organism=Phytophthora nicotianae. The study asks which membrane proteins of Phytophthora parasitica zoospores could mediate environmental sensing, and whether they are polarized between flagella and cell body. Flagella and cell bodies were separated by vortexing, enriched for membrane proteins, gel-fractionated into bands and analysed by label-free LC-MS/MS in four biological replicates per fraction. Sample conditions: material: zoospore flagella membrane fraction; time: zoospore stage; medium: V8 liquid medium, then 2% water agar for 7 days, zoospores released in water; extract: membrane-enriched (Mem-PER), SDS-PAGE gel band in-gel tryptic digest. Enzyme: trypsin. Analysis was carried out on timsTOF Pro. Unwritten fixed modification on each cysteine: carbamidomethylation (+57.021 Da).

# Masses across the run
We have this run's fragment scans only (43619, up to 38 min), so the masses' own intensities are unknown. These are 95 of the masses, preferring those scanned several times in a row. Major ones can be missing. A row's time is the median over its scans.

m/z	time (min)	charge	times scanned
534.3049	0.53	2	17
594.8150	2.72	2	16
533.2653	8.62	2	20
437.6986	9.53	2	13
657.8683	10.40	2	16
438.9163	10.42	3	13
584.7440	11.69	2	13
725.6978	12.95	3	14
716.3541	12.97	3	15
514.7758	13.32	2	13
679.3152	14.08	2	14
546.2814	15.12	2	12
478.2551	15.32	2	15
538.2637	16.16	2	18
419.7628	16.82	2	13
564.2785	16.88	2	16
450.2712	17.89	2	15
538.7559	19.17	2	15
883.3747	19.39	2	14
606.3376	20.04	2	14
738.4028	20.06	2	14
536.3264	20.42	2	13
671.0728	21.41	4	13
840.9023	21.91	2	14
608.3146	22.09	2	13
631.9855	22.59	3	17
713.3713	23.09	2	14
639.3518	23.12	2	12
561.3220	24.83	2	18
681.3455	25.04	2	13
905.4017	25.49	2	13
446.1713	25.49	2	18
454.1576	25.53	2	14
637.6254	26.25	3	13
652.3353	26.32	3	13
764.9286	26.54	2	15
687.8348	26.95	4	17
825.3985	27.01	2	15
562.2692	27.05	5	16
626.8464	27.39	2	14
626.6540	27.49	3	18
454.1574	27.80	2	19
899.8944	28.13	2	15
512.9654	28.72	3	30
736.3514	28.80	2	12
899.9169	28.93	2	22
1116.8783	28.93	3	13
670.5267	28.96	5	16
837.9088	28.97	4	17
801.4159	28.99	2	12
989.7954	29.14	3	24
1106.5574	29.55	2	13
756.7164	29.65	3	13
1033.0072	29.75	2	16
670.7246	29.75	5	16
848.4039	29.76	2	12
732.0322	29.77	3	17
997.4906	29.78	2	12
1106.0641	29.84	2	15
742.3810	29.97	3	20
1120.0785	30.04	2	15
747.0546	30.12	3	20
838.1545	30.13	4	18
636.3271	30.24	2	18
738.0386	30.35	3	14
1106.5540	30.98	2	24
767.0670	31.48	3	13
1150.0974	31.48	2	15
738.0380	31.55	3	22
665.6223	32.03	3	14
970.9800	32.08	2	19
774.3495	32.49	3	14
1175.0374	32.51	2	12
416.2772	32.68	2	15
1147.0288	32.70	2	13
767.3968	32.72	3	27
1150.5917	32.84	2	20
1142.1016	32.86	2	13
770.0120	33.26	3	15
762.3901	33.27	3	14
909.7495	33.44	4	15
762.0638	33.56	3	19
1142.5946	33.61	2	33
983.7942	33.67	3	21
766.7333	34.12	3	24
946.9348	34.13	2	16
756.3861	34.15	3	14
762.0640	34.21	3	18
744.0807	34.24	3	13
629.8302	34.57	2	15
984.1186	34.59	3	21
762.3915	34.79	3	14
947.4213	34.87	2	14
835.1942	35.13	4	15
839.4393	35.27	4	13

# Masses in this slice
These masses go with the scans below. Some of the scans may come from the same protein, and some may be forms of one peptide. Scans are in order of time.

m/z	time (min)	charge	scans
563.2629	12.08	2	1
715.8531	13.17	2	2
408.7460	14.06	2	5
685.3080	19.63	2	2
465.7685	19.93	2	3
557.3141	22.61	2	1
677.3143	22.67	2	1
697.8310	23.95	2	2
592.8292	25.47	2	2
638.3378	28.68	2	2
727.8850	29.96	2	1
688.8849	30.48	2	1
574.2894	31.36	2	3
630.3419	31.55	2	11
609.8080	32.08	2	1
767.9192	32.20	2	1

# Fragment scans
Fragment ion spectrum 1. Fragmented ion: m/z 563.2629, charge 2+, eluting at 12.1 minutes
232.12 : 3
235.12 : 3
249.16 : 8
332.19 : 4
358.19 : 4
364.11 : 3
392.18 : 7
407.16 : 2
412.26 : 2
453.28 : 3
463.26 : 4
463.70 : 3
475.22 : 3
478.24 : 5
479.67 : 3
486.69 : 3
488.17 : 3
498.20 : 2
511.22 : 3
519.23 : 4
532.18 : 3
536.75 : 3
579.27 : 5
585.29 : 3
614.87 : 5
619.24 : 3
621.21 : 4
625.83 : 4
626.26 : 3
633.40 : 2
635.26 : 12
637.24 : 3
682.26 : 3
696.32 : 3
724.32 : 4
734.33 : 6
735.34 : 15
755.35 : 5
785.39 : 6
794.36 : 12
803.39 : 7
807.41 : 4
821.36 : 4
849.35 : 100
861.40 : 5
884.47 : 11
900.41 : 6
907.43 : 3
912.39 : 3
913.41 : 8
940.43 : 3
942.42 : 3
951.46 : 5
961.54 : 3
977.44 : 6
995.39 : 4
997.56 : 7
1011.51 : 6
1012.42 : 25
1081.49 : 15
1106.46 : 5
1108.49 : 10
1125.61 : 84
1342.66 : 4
What each peak is:
475.22: y4
635.26: y5
734.33: y6
849.35: y7
1012.42: y8
392.18: b3
995.39: y8-NH3
498.20: y8-NH3^2
249.16: a2
Putative peptide: LYDVCEGNR
Certainty: 0.90
Protein: CAMK/CDPK protein kinase (L915_17128, W2I6Z9)

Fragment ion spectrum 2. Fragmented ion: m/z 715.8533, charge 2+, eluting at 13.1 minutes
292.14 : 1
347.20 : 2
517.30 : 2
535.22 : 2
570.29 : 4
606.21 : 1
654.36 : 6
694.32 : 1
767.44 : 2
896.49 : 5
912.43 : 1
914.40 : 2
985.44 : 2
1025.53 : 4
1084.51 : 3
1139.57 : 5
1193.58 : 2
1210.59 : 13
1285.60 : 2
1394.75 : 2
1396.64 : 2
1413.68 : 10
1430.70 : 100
What each peak is:
517.30: y5
654.36: y6
767.44: y7
896.49: y8
1025.53: y9
1139.57: y10
570.29: y10^2
535.22: b5
914.40: b8
985.44: b9
1084.51: b10
1193.58: y11-NH3
1430.70: precursor
Putative peptide: GYANEELHAVAEK
Certainty: 0.99
Protein: ABC transporter A family member 1 (AM587_10016420, A0A0W8AZE9)

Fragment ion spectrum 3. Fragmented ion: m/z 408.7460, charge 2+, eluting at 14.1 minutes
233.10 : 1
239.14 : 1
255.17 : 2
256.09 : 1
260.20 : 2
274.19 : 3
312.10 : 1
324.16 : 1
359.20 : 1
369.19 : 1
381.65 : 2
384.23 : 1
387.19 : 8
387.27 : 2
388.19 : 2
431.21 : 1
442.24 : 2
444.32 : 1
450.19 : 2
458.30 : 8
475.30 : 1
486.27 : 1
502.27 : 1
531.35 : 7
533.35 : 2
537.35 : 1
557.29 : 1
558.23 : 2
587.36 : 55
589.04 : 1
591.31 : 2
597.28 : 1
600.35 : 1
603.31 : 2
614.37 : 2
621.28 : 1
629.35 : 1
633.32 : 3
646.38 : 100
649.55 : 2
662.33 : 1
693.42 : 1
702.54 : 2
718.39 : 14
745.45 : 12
What each peak is:
260.20: y2
444.32: y4
531.35: y5
646.38: y6
745.45: y7
557.29: b6
629.35: y6-NH3
Putative peptide: AVDSALIK
Certainty: 0.98
Protein: 60S ribosomal protein L6 (AM587_10011660, A0A0W8D5A2)

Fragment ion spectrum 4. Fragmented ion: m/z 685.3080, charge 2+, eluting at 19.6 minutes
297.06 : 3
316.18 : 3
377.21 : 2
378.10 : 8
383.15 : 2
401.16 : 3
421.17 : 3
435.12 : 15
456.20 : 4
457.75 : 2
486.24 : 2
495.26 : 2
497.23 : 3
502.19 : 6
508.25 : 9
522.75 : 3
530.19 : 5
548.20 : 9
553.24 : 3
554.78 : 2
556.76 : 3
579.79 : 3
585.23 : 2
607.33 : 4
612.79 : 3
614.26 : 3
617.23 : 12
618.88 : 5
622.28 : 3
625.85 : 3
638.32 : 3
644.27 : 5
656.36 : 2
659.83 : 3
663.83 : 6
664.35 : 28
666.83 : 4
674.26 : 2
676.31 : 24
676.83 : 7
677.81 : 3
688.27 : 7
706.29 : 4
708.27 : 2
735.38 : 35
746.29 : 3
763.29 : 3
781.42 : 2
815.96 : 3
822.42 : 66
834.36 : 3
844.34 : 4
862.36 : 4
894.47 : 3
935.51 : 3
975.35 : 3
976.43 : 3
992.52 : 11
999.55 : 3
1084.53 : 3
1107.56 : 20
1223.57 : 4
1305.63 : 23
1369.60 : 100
What each peak is:
377.21: y3
508.25: y4
607.33: y5
664.35: y6
735.38: y7
822.42: y8
935.51: y9
992.52: y10
1107.56: y11
378.10: b3
435.12: b4
548.20: b5
763.29: b8
862.36: b9
530.19: b5-H2O
617.23: b6-H2O
688.27: b7-H2O
844.34: b9-H2O
676.31: precursor-H2O^2
1369.60: precursor
Putative peptide: M(+15.99)DDGLSAGVMTTR
Certainty: 0.99
Protein: CAMK/CDPK protein kinase (L915_17128, W2I6Z9)

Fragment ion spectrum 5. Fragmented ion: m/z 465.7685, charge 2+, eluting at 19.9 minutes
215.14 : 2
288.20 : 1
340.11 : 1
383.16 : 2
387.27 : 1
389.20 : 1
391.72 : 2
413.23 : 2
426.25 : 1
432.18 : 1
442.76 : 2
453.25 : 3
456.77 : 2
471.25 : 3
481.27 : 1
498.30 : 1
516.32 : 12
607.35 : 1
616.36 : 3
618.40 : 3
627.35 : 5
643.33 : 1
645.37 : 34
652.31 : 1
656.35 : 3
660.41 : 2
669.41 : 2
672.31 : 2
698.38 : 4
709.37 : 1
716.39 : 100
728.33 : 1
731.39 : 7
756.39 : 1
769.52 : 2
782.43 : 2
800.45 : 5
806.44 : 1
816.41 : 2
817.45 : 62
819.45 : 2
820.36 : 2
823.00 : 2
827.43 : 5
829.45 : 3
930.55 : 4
What each peak is:
288.20: y2
387.27: y3
516.32: y4
645.37: y5
716.39: y6
817.45: y7
215.14: b2
643.33: b6
498.30: y4-H2O
627.35: y5-H2O
698.38: y6-H2O
456.77: precursor-H2O^2
471.25: EEVL internal
Putative peptide: LTAEEVLR
Certainty: 0.99
Protein: CAMK/CDPK protein kinase (L915_17128, W2I6Z9)

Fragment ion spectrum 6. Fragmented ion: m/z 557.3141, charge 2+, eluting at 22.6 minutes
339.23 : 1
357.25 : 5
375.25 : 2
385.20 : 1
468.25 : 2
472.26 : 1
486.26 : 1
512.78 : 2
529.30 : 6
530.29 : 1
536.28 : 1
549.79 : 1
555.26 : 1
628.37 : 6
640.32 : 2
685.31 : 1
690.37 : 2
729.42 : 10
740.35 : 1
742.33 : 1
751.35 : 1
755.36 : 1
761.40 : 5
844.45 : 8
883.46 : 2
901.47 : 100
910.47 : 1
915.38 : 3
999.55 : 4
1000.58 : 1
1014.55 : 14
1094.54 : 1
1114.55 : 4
What each peak is:
357.25: y3
529.30: y5
628.37: y6
729.42: y7
844.45: y8
901.47: y9
1014.55: y10
486.26: b5
883.46: y9-H2O
468.25: b5-H2O
Putative peptide: VIGDTVGDPLK
Certainty: 0.99
Protein: H(+)-exporting diphosphatase (AM588_10003207, A0A0W8D627)

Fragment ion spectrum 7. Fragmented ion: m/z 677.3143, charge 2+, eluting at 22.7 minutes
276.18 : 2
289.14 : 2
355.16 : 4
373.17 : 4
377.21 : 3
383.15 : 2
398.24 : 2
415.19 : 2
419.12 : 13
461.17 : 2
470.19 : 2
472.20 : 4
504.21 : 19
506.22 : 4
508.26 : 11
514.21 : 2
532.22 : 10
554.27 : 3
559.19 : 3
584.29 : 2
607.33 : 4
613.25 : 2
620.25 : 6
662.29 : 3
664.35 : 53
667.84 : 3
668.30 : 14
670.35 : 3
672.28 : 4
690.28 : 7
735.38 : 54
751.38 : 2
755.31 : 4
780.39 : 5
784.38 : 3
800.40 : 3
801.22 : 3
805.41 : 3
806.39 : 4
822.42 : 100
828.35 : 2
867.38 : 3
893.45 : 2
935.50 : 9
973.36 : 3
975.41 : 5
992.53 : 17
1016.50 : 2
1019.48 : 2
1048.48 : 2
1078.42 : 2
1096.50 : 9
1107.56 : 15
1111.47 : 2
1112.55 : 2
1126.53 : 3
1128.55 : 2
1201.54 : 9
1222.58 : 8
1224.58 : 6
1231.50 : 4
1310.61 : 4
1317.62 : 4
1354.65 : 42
Compared with scan 4, the neutral mass is about 15.99 Da lighter. Recurring here: scan 4's y4, y5, y6, y7, y8, y9, y10 and y11.
What each peak is:
377.21: y3
508.26: y4
607.33: y5
664.35: y6
735.38: y7
822.42: y8
935.50: y9
992.53: y10
1107.56: y11
1222.58: y12
419.12: b4
690.28: b7
514.21: b5-H2O
668.30: precursor-H2O^2
373.17: DGLS internal
Putative peptide: MDDGLSAGVMTTR
Certainty: 0.99
Protein: CAMK/CDPK protein kinase (L915_17128, W2I6Z9)

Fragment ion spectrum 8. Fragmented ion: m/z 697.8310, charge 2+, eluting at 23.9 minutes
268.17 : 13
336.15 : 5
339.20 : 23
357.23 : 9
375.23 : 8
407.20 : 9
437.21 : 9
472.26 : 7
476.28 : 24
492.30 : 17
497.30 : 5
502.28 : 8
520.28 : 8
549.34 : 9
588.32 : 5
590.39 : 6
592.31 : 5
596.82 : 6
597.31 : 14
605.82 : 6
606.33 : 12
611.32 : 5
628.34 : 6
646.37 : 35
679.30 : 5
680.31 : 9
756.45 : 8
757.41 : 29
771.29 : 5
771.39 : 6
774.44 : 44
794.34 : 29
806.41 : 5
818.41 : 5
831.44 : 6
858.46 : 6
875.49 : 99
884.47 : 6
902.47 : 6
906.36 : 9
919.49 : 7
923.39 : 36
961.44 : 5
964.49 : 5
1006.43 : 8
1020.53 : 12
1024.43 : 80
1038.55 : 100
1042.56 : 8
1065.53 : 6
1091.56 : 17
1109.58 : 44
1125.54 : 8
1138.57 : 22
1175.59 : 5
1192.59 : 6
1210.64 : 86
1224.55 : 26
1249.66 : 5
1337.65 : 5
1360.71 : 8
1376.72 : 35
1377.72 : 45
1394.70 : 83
What each peak is:
679.30: y5
794.34: y6
923.39: y7
1024.43: y8
1224.55: y10
1337.65: y11
906.36: y7-NH3
1006.43: y8-H2O
Putative peptide: GLSITEDM(+15.99)DELR
Certainty: 0.99
Protein: ABC transporter A family member 1 (AM587_10016420, A0A0W8AZE9)
Probably mixed in: AITAYTQGLTVEK, charge 2, m/z 697.87; its peaks: y3 375.23, b5 520.28, y7 774.44, b8 806.41, y8 875.49, b9 919.49, y9 1038.55, y11 1210.64

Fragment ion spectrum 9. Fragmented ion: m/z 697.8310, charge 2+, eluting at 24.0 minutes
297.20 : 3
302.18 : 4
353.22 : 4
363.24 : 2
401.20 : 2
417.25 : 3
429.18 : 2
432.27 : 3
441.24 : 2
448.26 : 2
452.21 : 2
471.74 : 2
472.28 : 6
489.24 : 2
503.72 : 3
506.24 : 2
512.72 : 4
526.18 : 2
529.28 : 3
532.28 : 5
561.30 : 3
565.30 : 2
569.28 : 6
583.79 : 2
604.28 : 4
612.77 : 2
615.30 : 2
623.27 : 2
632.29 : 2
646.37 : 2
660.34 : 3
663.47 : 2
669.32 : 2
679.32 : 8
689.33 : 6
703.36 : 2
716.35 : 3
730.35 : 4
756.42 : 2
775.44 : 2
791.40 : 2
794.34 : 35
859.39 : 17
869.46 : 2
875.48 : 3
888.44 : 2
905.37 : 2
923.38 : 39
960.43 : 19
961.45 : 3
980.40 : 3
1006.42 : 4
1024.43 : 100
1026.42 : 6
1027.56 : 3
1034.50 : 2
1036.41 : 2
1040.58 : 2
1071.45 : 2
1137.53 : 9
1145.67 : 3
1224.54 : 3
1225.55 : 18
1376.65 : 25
Same precursor as scan 8 and at about the same time. The peaks in common include that scan's y5, y6, y7, y8 and y10.
What each peak is:
417.25: y3
532.28: y4
679.32: y5
794.34: y6
923.38: y7
1024.43: y8
512.72: y8^2
1137.53: y9
1224.54: y10
612.77: y10^2
669.32: y11^2
472.28: b5
716.35: b7
859.39: y7-CH4SO
905.37: y7-H2O
960.43: y8-CH4SO
1006.42: y8-H2O
503.72: y8-H2O^2
353.22: b4-H2O
689.33: precursor-NH3^2
Putative peptide: GLSITEDM(+15.99)DELR
Certainty: 0.99
Protein: ABC transporter A family member 1 (AM587_10016420, A0A0W8AZE9)

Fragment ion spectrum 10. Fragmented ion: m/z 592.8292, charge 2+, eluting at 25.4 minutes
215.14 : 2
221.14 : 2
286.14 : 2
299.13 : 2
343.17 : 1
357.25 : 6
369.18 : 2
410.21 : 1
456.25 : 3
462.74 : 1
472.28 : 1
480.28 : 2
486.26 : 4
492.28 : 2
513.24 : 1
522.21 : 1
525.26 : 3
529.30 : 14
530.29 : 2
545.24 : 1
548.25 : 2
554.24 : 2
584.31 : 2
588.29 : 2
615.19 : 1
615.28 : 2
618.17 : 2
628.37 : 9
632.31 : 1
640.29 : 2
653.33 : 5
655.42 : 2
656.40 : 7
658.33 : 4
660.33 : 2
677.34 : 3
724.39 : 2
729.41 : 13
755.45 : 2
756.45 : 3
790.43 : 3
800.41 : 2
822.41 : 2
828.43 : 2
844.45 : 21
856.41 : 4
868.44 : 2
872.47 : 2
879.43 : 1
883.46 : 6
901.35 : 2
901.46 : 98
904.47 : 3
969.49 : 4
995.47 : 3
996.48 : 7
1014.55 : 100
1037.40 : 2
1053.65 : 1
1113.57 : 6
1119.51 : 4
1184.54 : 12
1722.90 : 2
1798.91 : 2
Against scan 6, this peptide measures about 71.03 Da heavier. Recurring here: scan 6's y3, y5, y6, y7, y8, y9 and y10.
What each peak is:
357.25: y3
472.28: y4
529.30: y5
628.37: y6
729.41: y7
844.45: y8
901.46: y9
1014.55: y10
456.25: b5
883.46: y9-H2O
584.31: precursor-NH3^2
286.14: IGD internal
369.18: VGDP internal
Putative peptide: AVIGDTVGDPLK
Certainty: 0.99
Protein: H(+)-exporting diphosphatase (AM588_10003207, A0A0W8D627)

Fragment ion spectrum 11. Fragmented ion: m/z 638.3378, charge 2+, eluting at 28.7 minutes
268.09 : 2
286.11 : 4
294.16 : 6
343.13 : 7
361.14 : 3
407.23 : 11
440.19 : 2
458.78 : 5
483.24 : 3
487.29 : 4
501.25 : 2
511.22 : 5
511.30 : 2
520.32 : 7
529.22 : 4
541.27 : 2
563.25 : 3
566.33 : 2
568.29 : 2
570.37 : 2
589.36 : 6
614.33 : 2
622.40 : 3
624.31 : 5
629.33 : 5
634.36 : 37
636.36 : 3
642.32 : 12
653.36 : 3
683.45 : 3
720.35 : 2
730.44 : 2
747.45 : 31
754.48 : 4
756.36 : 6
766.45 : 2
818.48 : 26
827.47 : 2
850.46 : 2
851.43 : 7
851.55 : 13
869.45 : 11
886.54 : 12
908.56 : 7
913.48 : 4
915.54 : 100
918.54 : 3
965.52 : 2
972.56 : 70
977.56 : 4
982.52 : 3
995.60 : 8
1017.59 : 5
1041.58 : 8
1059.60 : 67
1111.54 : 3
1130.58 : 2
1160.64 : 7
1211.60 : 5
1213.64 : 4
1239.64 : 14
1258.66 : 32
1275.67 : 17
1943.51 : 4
What each peak is:
407.23: y3
520.32: y4
634.36: y5
747.45: y6
818.48: y7
915.54: y8
972.56: y9
1059.60: y10
1160.64: y11
361.14: b4
529.22: b6
642.32: b7
756.36: b8
869.45: b9
982.52: b10
570.37: y5-CH4SO
683.45: y6-CH4SO
851.55: y8-CH4SO
908.56: y9-CH4SO
995.60: y10-CH4SO
1041.58: y10-H2O
286.11: b3-H2O
343.13: b4-H2O
440.19: b5-H2O
511.22: b6-H2O
624.31: b7-H2O
851.43: b9-H2O
1111.54: b11-H2O
629.33: precursor-H2O^2
1275.67: precursor
622.40: PALNIL internal
Putative peptide: DTSGPALNILM(+15.99)K
Certainty: 0.99
Protein: H(+)-exporting diphosphatase (AM588_10003207, A0A0W8D627)

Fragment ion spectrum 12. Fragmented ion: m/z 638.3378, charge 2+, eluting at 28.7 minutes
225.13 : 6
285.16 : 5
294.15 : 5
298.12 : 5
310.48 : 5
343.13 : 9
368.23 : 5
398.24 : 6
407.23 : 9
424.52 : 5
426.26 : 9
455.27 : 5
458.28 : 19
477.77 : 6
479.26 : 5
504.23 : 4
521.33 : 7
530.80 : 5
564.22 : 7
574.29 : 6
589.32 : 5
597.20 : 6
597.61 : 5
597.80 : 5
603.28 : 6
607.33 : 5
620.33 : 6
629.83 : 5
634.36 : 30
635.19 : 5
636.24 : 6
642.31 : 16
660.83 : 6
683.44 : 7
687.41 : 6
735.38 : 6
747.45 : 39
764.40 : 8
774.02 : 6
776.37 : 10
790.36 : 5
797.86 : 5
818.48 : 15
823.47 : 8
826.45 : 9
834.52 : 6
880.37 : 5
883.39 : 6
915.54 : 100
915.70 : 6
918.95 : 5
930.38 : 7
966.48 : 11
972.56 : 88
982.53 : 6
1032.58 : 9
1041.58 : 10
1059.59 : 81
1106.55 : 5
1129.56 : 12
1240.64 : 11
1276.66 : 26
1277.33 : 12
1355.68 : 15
The same precursor as scan 11 and at about the same time. The peaks in common include scan 11's b10, y3, y5, y6, y7, y8, y9 and y10.
What each peak is:
294.15: y2
407.23: y3
634.36: y5
747.45: y6
818.48: y7
915.54: y8
458.28: y8^2
972.56: y9
1059.59: y10
642.31: b7
982.53: b10
1129.56: b11
1041.58: y10-H2O
343.13: b4-H2O
629.83: precursor-NH3^2
Putative peptide: DTSGPALNILM(+15.99)K
Certainty: 0.99
Protein: H(+)-exporting diphosphatase (AM588_10003207, A0A0W8D627)

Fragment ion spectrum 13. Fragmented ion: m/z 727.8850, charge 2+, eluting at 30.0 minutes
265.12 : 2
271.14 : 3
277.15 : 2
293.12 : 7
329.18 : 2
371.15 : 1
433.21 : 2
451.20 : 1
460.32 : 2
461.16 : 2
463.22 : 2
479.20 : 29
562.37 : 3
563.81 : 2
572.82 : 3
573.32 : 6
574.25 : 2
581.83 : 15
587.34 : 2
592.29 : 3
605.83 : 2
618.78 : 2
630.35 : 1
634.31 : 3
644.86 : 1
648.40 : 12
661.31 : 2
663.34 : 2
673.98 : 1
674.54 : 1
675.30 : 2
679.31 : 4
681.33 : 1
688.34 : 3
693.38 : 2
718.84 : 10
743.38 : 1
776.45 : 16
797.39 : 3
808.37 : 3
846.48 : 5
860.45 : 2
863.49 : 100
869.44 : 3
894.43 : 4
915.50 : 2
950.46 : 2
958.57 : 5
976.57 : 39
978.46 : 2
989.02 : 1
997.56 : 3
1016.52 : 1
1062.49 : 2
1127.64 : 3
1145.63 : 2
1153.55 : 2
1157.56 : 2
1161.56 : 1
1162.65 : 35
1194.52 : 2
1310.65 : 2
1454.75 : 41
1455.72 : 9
What each peak is:
460.32: y4
648.40: y6
776.45: y7
863.49: y8
976.57: y9
1162.65: y10
581.83: y10^2
293.12: b2
479.20: b3
679.31: b5
958.57: y9-H2O
1145.63: y10-NH3
573.32: y10-NH3^2
661.31: b5-H2O
265.12: a2
451.20: a3
Putative peptide: YEWLSQSTLVTK
Certainty: 0.99
Protein: Apoptosis-inducing factor B (AM588_10000344, A0A0W8CDD8)

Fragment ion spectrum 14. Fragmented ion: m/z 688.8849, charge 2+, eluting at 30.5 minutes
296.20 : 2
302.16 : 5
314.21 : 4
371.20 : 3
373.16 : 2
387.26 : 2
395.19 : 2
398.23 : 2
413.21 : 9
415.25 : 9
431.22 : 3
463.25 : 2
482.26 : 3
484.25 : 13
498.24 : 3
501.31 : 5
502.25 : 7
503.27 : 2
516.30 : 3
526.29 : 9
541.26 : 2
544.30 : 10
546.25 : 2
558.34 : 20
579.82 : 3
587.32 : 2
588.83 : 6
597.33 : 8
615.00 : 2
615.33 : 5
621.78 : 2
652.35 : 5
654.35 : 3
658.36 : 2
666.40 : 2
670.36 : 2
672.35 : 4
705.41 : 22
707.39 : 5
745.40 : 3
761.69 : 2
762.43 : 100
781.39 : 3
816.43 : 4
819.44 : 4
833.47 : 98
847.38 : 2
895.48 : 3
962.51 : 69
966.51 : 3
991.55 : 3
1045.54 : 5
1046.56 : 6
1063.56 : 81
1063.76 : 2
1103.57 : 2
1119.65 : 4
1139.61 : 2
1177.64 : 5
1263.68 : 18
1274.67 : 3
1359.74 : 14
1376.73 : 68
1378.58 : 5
What each peak is:
501.31: y4
558.34: y5
705.41: y6
762.43: y7
833.47: y8
962.51: y9
1063.56: y10
588.83: y11^2
1263.68: y12
314.21: b3
415.25: b4
544.30: b5
615.33: b6
672.35: b7
819.44: b8
1103.57: b11
745.40: y7-NH3
816.43: y8-NH3
1045.54: y10-H2O
579.82: y11-H2O^2
526.29: b5-H2O
597.33: b6-H2O
654.35: b7-H2O
387.26: a4
516.30: a5
Putative peptide: LSITEAGFGQVVR
Certainty: 0.99
Protein: Apoptosis-inducing factor B (AM588_10000344, A0A0W8CDD8)

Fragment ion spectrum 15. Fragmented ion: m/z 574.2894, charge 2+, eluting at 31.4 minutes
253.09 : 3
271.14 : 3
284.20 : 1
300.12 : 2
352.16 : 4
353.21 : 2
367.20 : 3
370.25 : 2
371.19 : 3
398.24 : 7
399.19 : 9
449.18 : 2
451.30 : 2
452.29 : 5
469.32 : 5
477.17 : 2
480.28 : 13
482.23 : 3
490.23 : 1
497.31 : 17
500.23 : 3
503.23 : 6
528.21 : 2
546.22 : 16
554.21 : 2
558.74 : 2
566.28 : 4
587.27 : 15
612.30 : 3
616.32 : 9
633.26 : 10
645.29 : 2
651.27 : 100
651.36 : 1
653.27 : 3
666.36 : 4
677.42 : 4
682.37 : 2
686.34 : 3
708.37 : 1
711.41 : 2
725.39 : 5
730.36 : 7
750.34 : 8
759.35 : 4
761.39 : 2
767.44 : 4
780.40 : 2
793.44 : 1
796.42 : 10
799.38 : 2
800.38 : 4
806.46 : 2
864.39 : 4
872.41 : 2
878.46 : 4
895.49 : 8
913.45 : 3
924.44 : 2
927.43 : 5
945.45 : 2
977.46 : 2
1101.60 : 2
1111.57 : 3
What each peak is:
253.09: y2
352.16: y3
554.21: y5
651.27: y6
750.34: y7
864.39: y8
977.46: y9
284.20: b3
398.24: b4
497.31: b5
796.42: b8
895.49: b9
449.18: y4-H2O
587.27: y6-CH4SO
633.26: y6-H2O
686.34: y7-CH4SO
800.38: y8-CH4SO
480.28: b5-NH3
878.46: b9-NH3
370.25: a4
469.32: a5
300.12: PSD internal
399.19: VPSD internal
546.22: PSDVM(+15.99) internal
Putative peptide: GLLNVPSDVM(+15.99)S
Certainty: 0.99
Protein: H(+)-exporting diphosphatase (AM588_10003207, A0A0W8D627)

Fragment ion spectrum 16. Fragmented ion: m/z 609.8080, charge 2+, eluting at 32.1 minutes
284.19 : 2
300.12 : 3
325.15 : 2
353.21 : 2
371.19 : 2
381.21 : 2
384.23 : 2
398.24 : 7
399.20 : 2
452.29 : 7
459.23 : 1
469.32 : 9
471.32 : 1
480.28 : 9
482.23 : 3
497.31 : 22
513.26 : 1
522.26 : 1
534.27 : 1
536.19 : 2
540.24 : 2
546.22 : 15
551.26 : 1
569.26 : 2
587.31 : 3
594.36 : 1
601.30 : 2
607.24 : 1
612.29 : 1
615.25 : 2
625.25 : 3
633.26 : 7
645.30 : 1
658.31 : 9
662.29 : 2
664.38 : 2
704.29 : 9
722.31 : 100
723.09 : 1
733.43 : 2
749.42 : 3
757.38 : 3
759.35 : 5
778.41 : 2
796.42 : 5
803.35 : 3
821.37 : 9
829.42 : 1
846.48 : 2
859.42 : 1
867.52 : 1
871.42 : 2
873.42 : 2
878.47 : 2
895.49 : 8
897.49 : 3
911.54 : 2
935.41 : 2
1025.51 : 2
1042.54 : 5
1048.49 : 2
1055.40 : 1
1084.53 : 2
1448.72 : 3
Compared with scan 15, this peptide measures about 71.04 Da heavier. Recurring here: that scan's b3, b4, b5, b8 and b9. Shifted by that mass: scan 15's y5 to 625.25 (y6 here), y6 to 722.31 (y7 here), y7 to 821.37 (y8 here), y8 to 935.41 (y9 here), y9 to 1048.49 (y10 here).
What each peak is:
625.25: y6
722.31: y7
821.37: y8
935.41: y9
1048.49: y10
284.19: b3
398.24: b4
497.31: b5
594.36: b6
796.42: b8
895.49: b9
1042.54: b10
607.24: y6-H2O
658.31: y7-CH4SO
704.29: y7-H2O
757.38: y8-CH4SO
803.35: y8-H2O
871.42: y9-CH4SO
381.21: b4-NH3
480.28: b5-NH3
664.38: b7-NH3
778.41: b8-H2O
878.47: b9-NH3
1025.51: b10-NH3
469.32: a5
546.22: PSDVM(+15.99) internal
633.26: PSDVM(+15.99)S internal
Putative peptide: GLLNVPSDVM(+15.99)SA
Certainty: 0.99
Protein: H(+)-exporting diphosphatase (AM588_10003207, A0A0W8D627)

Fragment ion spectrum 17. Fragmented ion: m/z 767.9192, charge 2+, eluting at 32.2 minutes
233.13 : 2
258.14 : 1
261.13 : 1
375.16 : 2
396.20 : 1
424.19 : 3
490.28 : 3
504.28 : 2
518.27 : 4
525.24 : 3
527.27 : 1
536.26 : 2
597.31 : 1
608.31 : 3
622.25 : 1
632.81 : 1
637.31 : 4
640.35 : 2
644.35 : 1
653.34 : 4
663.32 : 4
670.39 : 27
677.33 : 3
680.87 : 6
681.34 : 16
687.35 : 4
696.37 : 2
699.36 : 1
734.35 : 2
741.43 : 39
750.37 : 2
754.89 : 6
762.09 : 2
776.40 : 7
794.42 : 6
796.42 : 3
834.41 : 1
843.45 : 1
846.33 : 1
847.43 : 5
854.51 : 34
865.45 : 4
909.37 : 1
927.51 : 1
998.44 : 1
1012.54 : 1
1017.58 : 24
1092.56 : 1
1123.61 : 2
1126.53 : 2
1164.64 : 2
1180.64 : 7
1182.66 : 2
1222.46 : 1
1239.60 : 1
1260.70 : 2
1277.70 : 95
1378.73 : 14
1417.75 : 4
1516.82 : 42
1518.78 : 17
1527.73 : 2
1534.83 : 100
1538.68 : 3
What each peak is:
670.39: y6
741.43: y7
854.51: y8
1017.58: y9
1180.64: y10
1277.70: y11
1378.73: y12
258.14: b3
518.27: b5
794.42: b7
865.45: b8
680.87: y12-H2O^2
1417.75: y13-H2O
663.32: b6-H2O
776.40: b7-H2O
847.43: b8-H2O
1534.83: precursor
424.19: PYY internal
525.24: TPYY internal
608.31: PYYIA internal
Putative peptide: VGTPYYIAPEVLGR
Certainty: 0.99
Protein: CAMK/CDPK protein kinase (L915_17128, W2I6Z9)

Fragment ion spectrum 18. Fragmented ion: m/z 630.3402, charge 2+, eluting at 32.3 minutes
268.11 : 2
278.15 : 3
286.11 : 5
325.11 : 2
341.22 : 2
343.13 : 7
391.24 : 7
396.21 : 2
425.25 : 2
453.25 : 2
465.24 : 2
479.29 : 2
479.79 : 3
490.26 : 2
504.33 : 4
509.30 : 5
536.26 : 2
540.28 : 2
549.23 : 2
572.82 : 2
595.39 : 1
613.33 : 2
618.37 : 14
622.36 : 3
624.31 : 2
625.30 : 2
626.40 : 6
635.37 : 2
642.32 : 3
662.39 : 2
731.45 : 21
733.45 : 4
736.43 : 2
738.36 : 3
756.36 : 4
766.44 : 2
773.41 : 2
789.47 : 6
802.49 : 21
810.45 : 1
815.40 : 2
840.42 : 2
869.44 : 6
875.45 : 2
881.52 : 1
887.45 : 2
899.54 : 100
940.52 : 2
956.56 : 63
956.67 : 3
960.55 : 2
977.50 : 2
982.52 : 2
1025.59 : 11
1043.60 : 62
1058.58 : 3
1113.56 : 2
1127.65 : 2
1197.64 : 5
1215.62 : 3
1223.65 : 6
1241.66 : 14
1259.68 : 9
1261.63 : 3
Relative to scan 11, this peptide measures about 16.00 Da lighter. The peaks in common include that scan's b7, b8, b9 and b10. Moved by the same mass: that scan's y3 to 391.24, y4 to 504.33, y5 to 618.37, y6 to 731.45, y7 to 802.49.
What each peak is:
278.15: y2
391.24: y3
504.33: y4
618.37: y5
731.45: y6
802.49: y7
899.54: y8
956.56: y9
1043.60: y10
572.82: y11^2
642.32: b7
756.36: b8
869.44: b9
982.52: b10
1113.56: b11
1025.59: y10-H2O
286.11: b3-H2O
343.13: b4-H2O
624.31: b7-H2O
1259.68: precursor
341.22: LNI internal
Putative peptide: DTSGPALNILMK
Certainty: 0.99
Protein: H(+)-exporting diphosphatase (AM588_10003207, A0A0W8D627)

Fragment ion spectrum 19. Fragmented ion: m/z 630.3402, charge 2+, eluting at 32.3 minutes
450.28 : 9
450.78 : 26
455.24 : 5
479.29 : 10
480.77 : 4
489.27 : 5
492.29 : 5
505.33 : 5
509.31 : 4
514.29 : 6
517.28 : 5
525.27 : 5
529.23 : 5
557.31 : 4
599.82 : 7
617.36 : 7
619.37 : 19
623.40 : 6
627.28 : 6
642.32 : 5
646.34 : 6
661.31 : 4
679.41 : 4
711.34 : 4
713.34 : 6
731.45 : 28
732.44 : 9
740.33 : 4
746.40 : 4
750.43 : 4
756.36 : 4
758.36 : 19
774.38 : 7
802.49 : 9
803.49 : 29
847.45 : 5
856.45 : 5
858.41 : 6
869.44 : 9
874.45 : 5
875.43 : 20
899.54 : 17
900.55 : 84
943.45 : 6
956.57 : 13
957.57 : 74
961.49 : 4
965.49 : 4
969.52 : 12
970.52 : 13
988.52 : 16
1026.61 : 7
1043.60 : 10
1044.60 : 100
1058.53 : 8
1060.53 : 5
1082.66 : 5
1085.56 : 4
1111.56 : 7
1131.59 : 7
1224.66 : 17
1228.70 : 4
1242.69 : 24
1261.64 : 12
The same precursor as scan 18 and at about the same time. Shared peaks include that scan's b7, b8, b9, y6, y7, y8, y9 and y10.
What each peak is:
731.45: y6
802.49: y7
899.54: y8
450.28: y8^2
956.57: y9
1043.60: y10
529.23: b6
642.32: b7
756.36: b8
869.44: b9
965.49: b10-NH3
Putative peptide: DTSGPALNILMK
Certainty: 0.90
Protein: H(+)-exporting diphosphatase (AM588_10003207, A0A0W8D627)

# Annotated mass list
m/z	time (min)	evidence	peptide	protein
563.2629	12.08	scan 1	LYDVCEGNR	CAMK/CDPK protein kinase (W2I6Z9)
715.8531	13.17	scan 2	GYANEELHAVAEK	ABC transporter A family member 1 (A0A0W8AZE9)
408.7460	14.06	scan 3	AVDSALIK	60S ribosomal protein L6 (A0A0W8D5A2)
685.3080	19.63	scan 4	M(+15.99)DDGLSAGVMTTR	CAMK/CDPK protein kinase (W2I6Z9)
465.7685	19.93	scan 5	LTAEEVLR	CAMK/CDPK protein kinase (W2I6Z9)
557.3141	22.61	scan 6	VIGDTVGDPLK	H(+)-exporting diphosphatase (A0A0W8D627)
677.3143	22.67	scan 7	MDDGLSAGVMTTR	CAMK/CDPK protein kinase (W2I6Z9)
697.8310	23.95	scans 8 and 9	GLSITEDM(+15.99)DELR	ABC transporter A family member 1 (A0A0W8AZE9)
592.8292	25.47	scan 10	AVIGDTVGDPLK	H(+)-exporting diphosphatase (A0A0W8D627)
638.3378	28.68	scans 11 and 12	DTSGPALNILM(+15.99)K	H(+)-exporting diphosphatase (A0A0W8D627)
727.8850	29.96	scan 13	YEWLSQSTLVTK	Apoptosis-inducing factor B (A0A0W8CDD8)
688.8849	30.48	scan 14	LSITEAGFGQVVR	Apoptosis-inducing factor B (A0A0W8CDD8)
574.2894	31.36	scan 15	GLLNVPSDVM(+15.99)S	H(+)-exporting diphosphatase (A0A0W8D627)
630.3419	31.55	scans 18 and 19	DTSGPALNILMK	H(+)-exporting diphosphatase (A0A0W8D627)
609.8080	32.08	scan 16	GLLNVPSDVM(+15.99)SA	H(+)-exporting diphosphatase (A0A0W8D627)
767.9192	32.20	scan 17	VGTPYYIAPEVLGR	CAMK/CDPK protein kinase (W2I6Z9)

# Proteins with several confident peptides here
- Scans 1, 4, 5, 7 and 17: 4 peptides of CAMK/CDPK protein kinase (L915_17128, W2I6Z9). These scans cover residues 148-156, 235-261 and 333-340 of its 555 residues.
- Scans 2, 8 and 9: 2 peptides of ABC transporter A family member 1 (AM587_10016420, A0A0W8AZE9). These scans cover residues 762-773 and 803-815 of its 1945 residues.
- Scans 6, 10, 11, 12, 15, 16, 18 and 19: 5 peptides of H(+)-exporting diphosphatase (AM588_10003207, A0A0W8D627). These scans cover residues 699-722 and 743-754 of its 780 residues.
- Scans 13 and 14: 2 peptides of Apoptosis-inducing factor B (AM588_10000344, A0A0W8CDD8). These scans cover residues 57-68 and 120-132 of its 154 residues.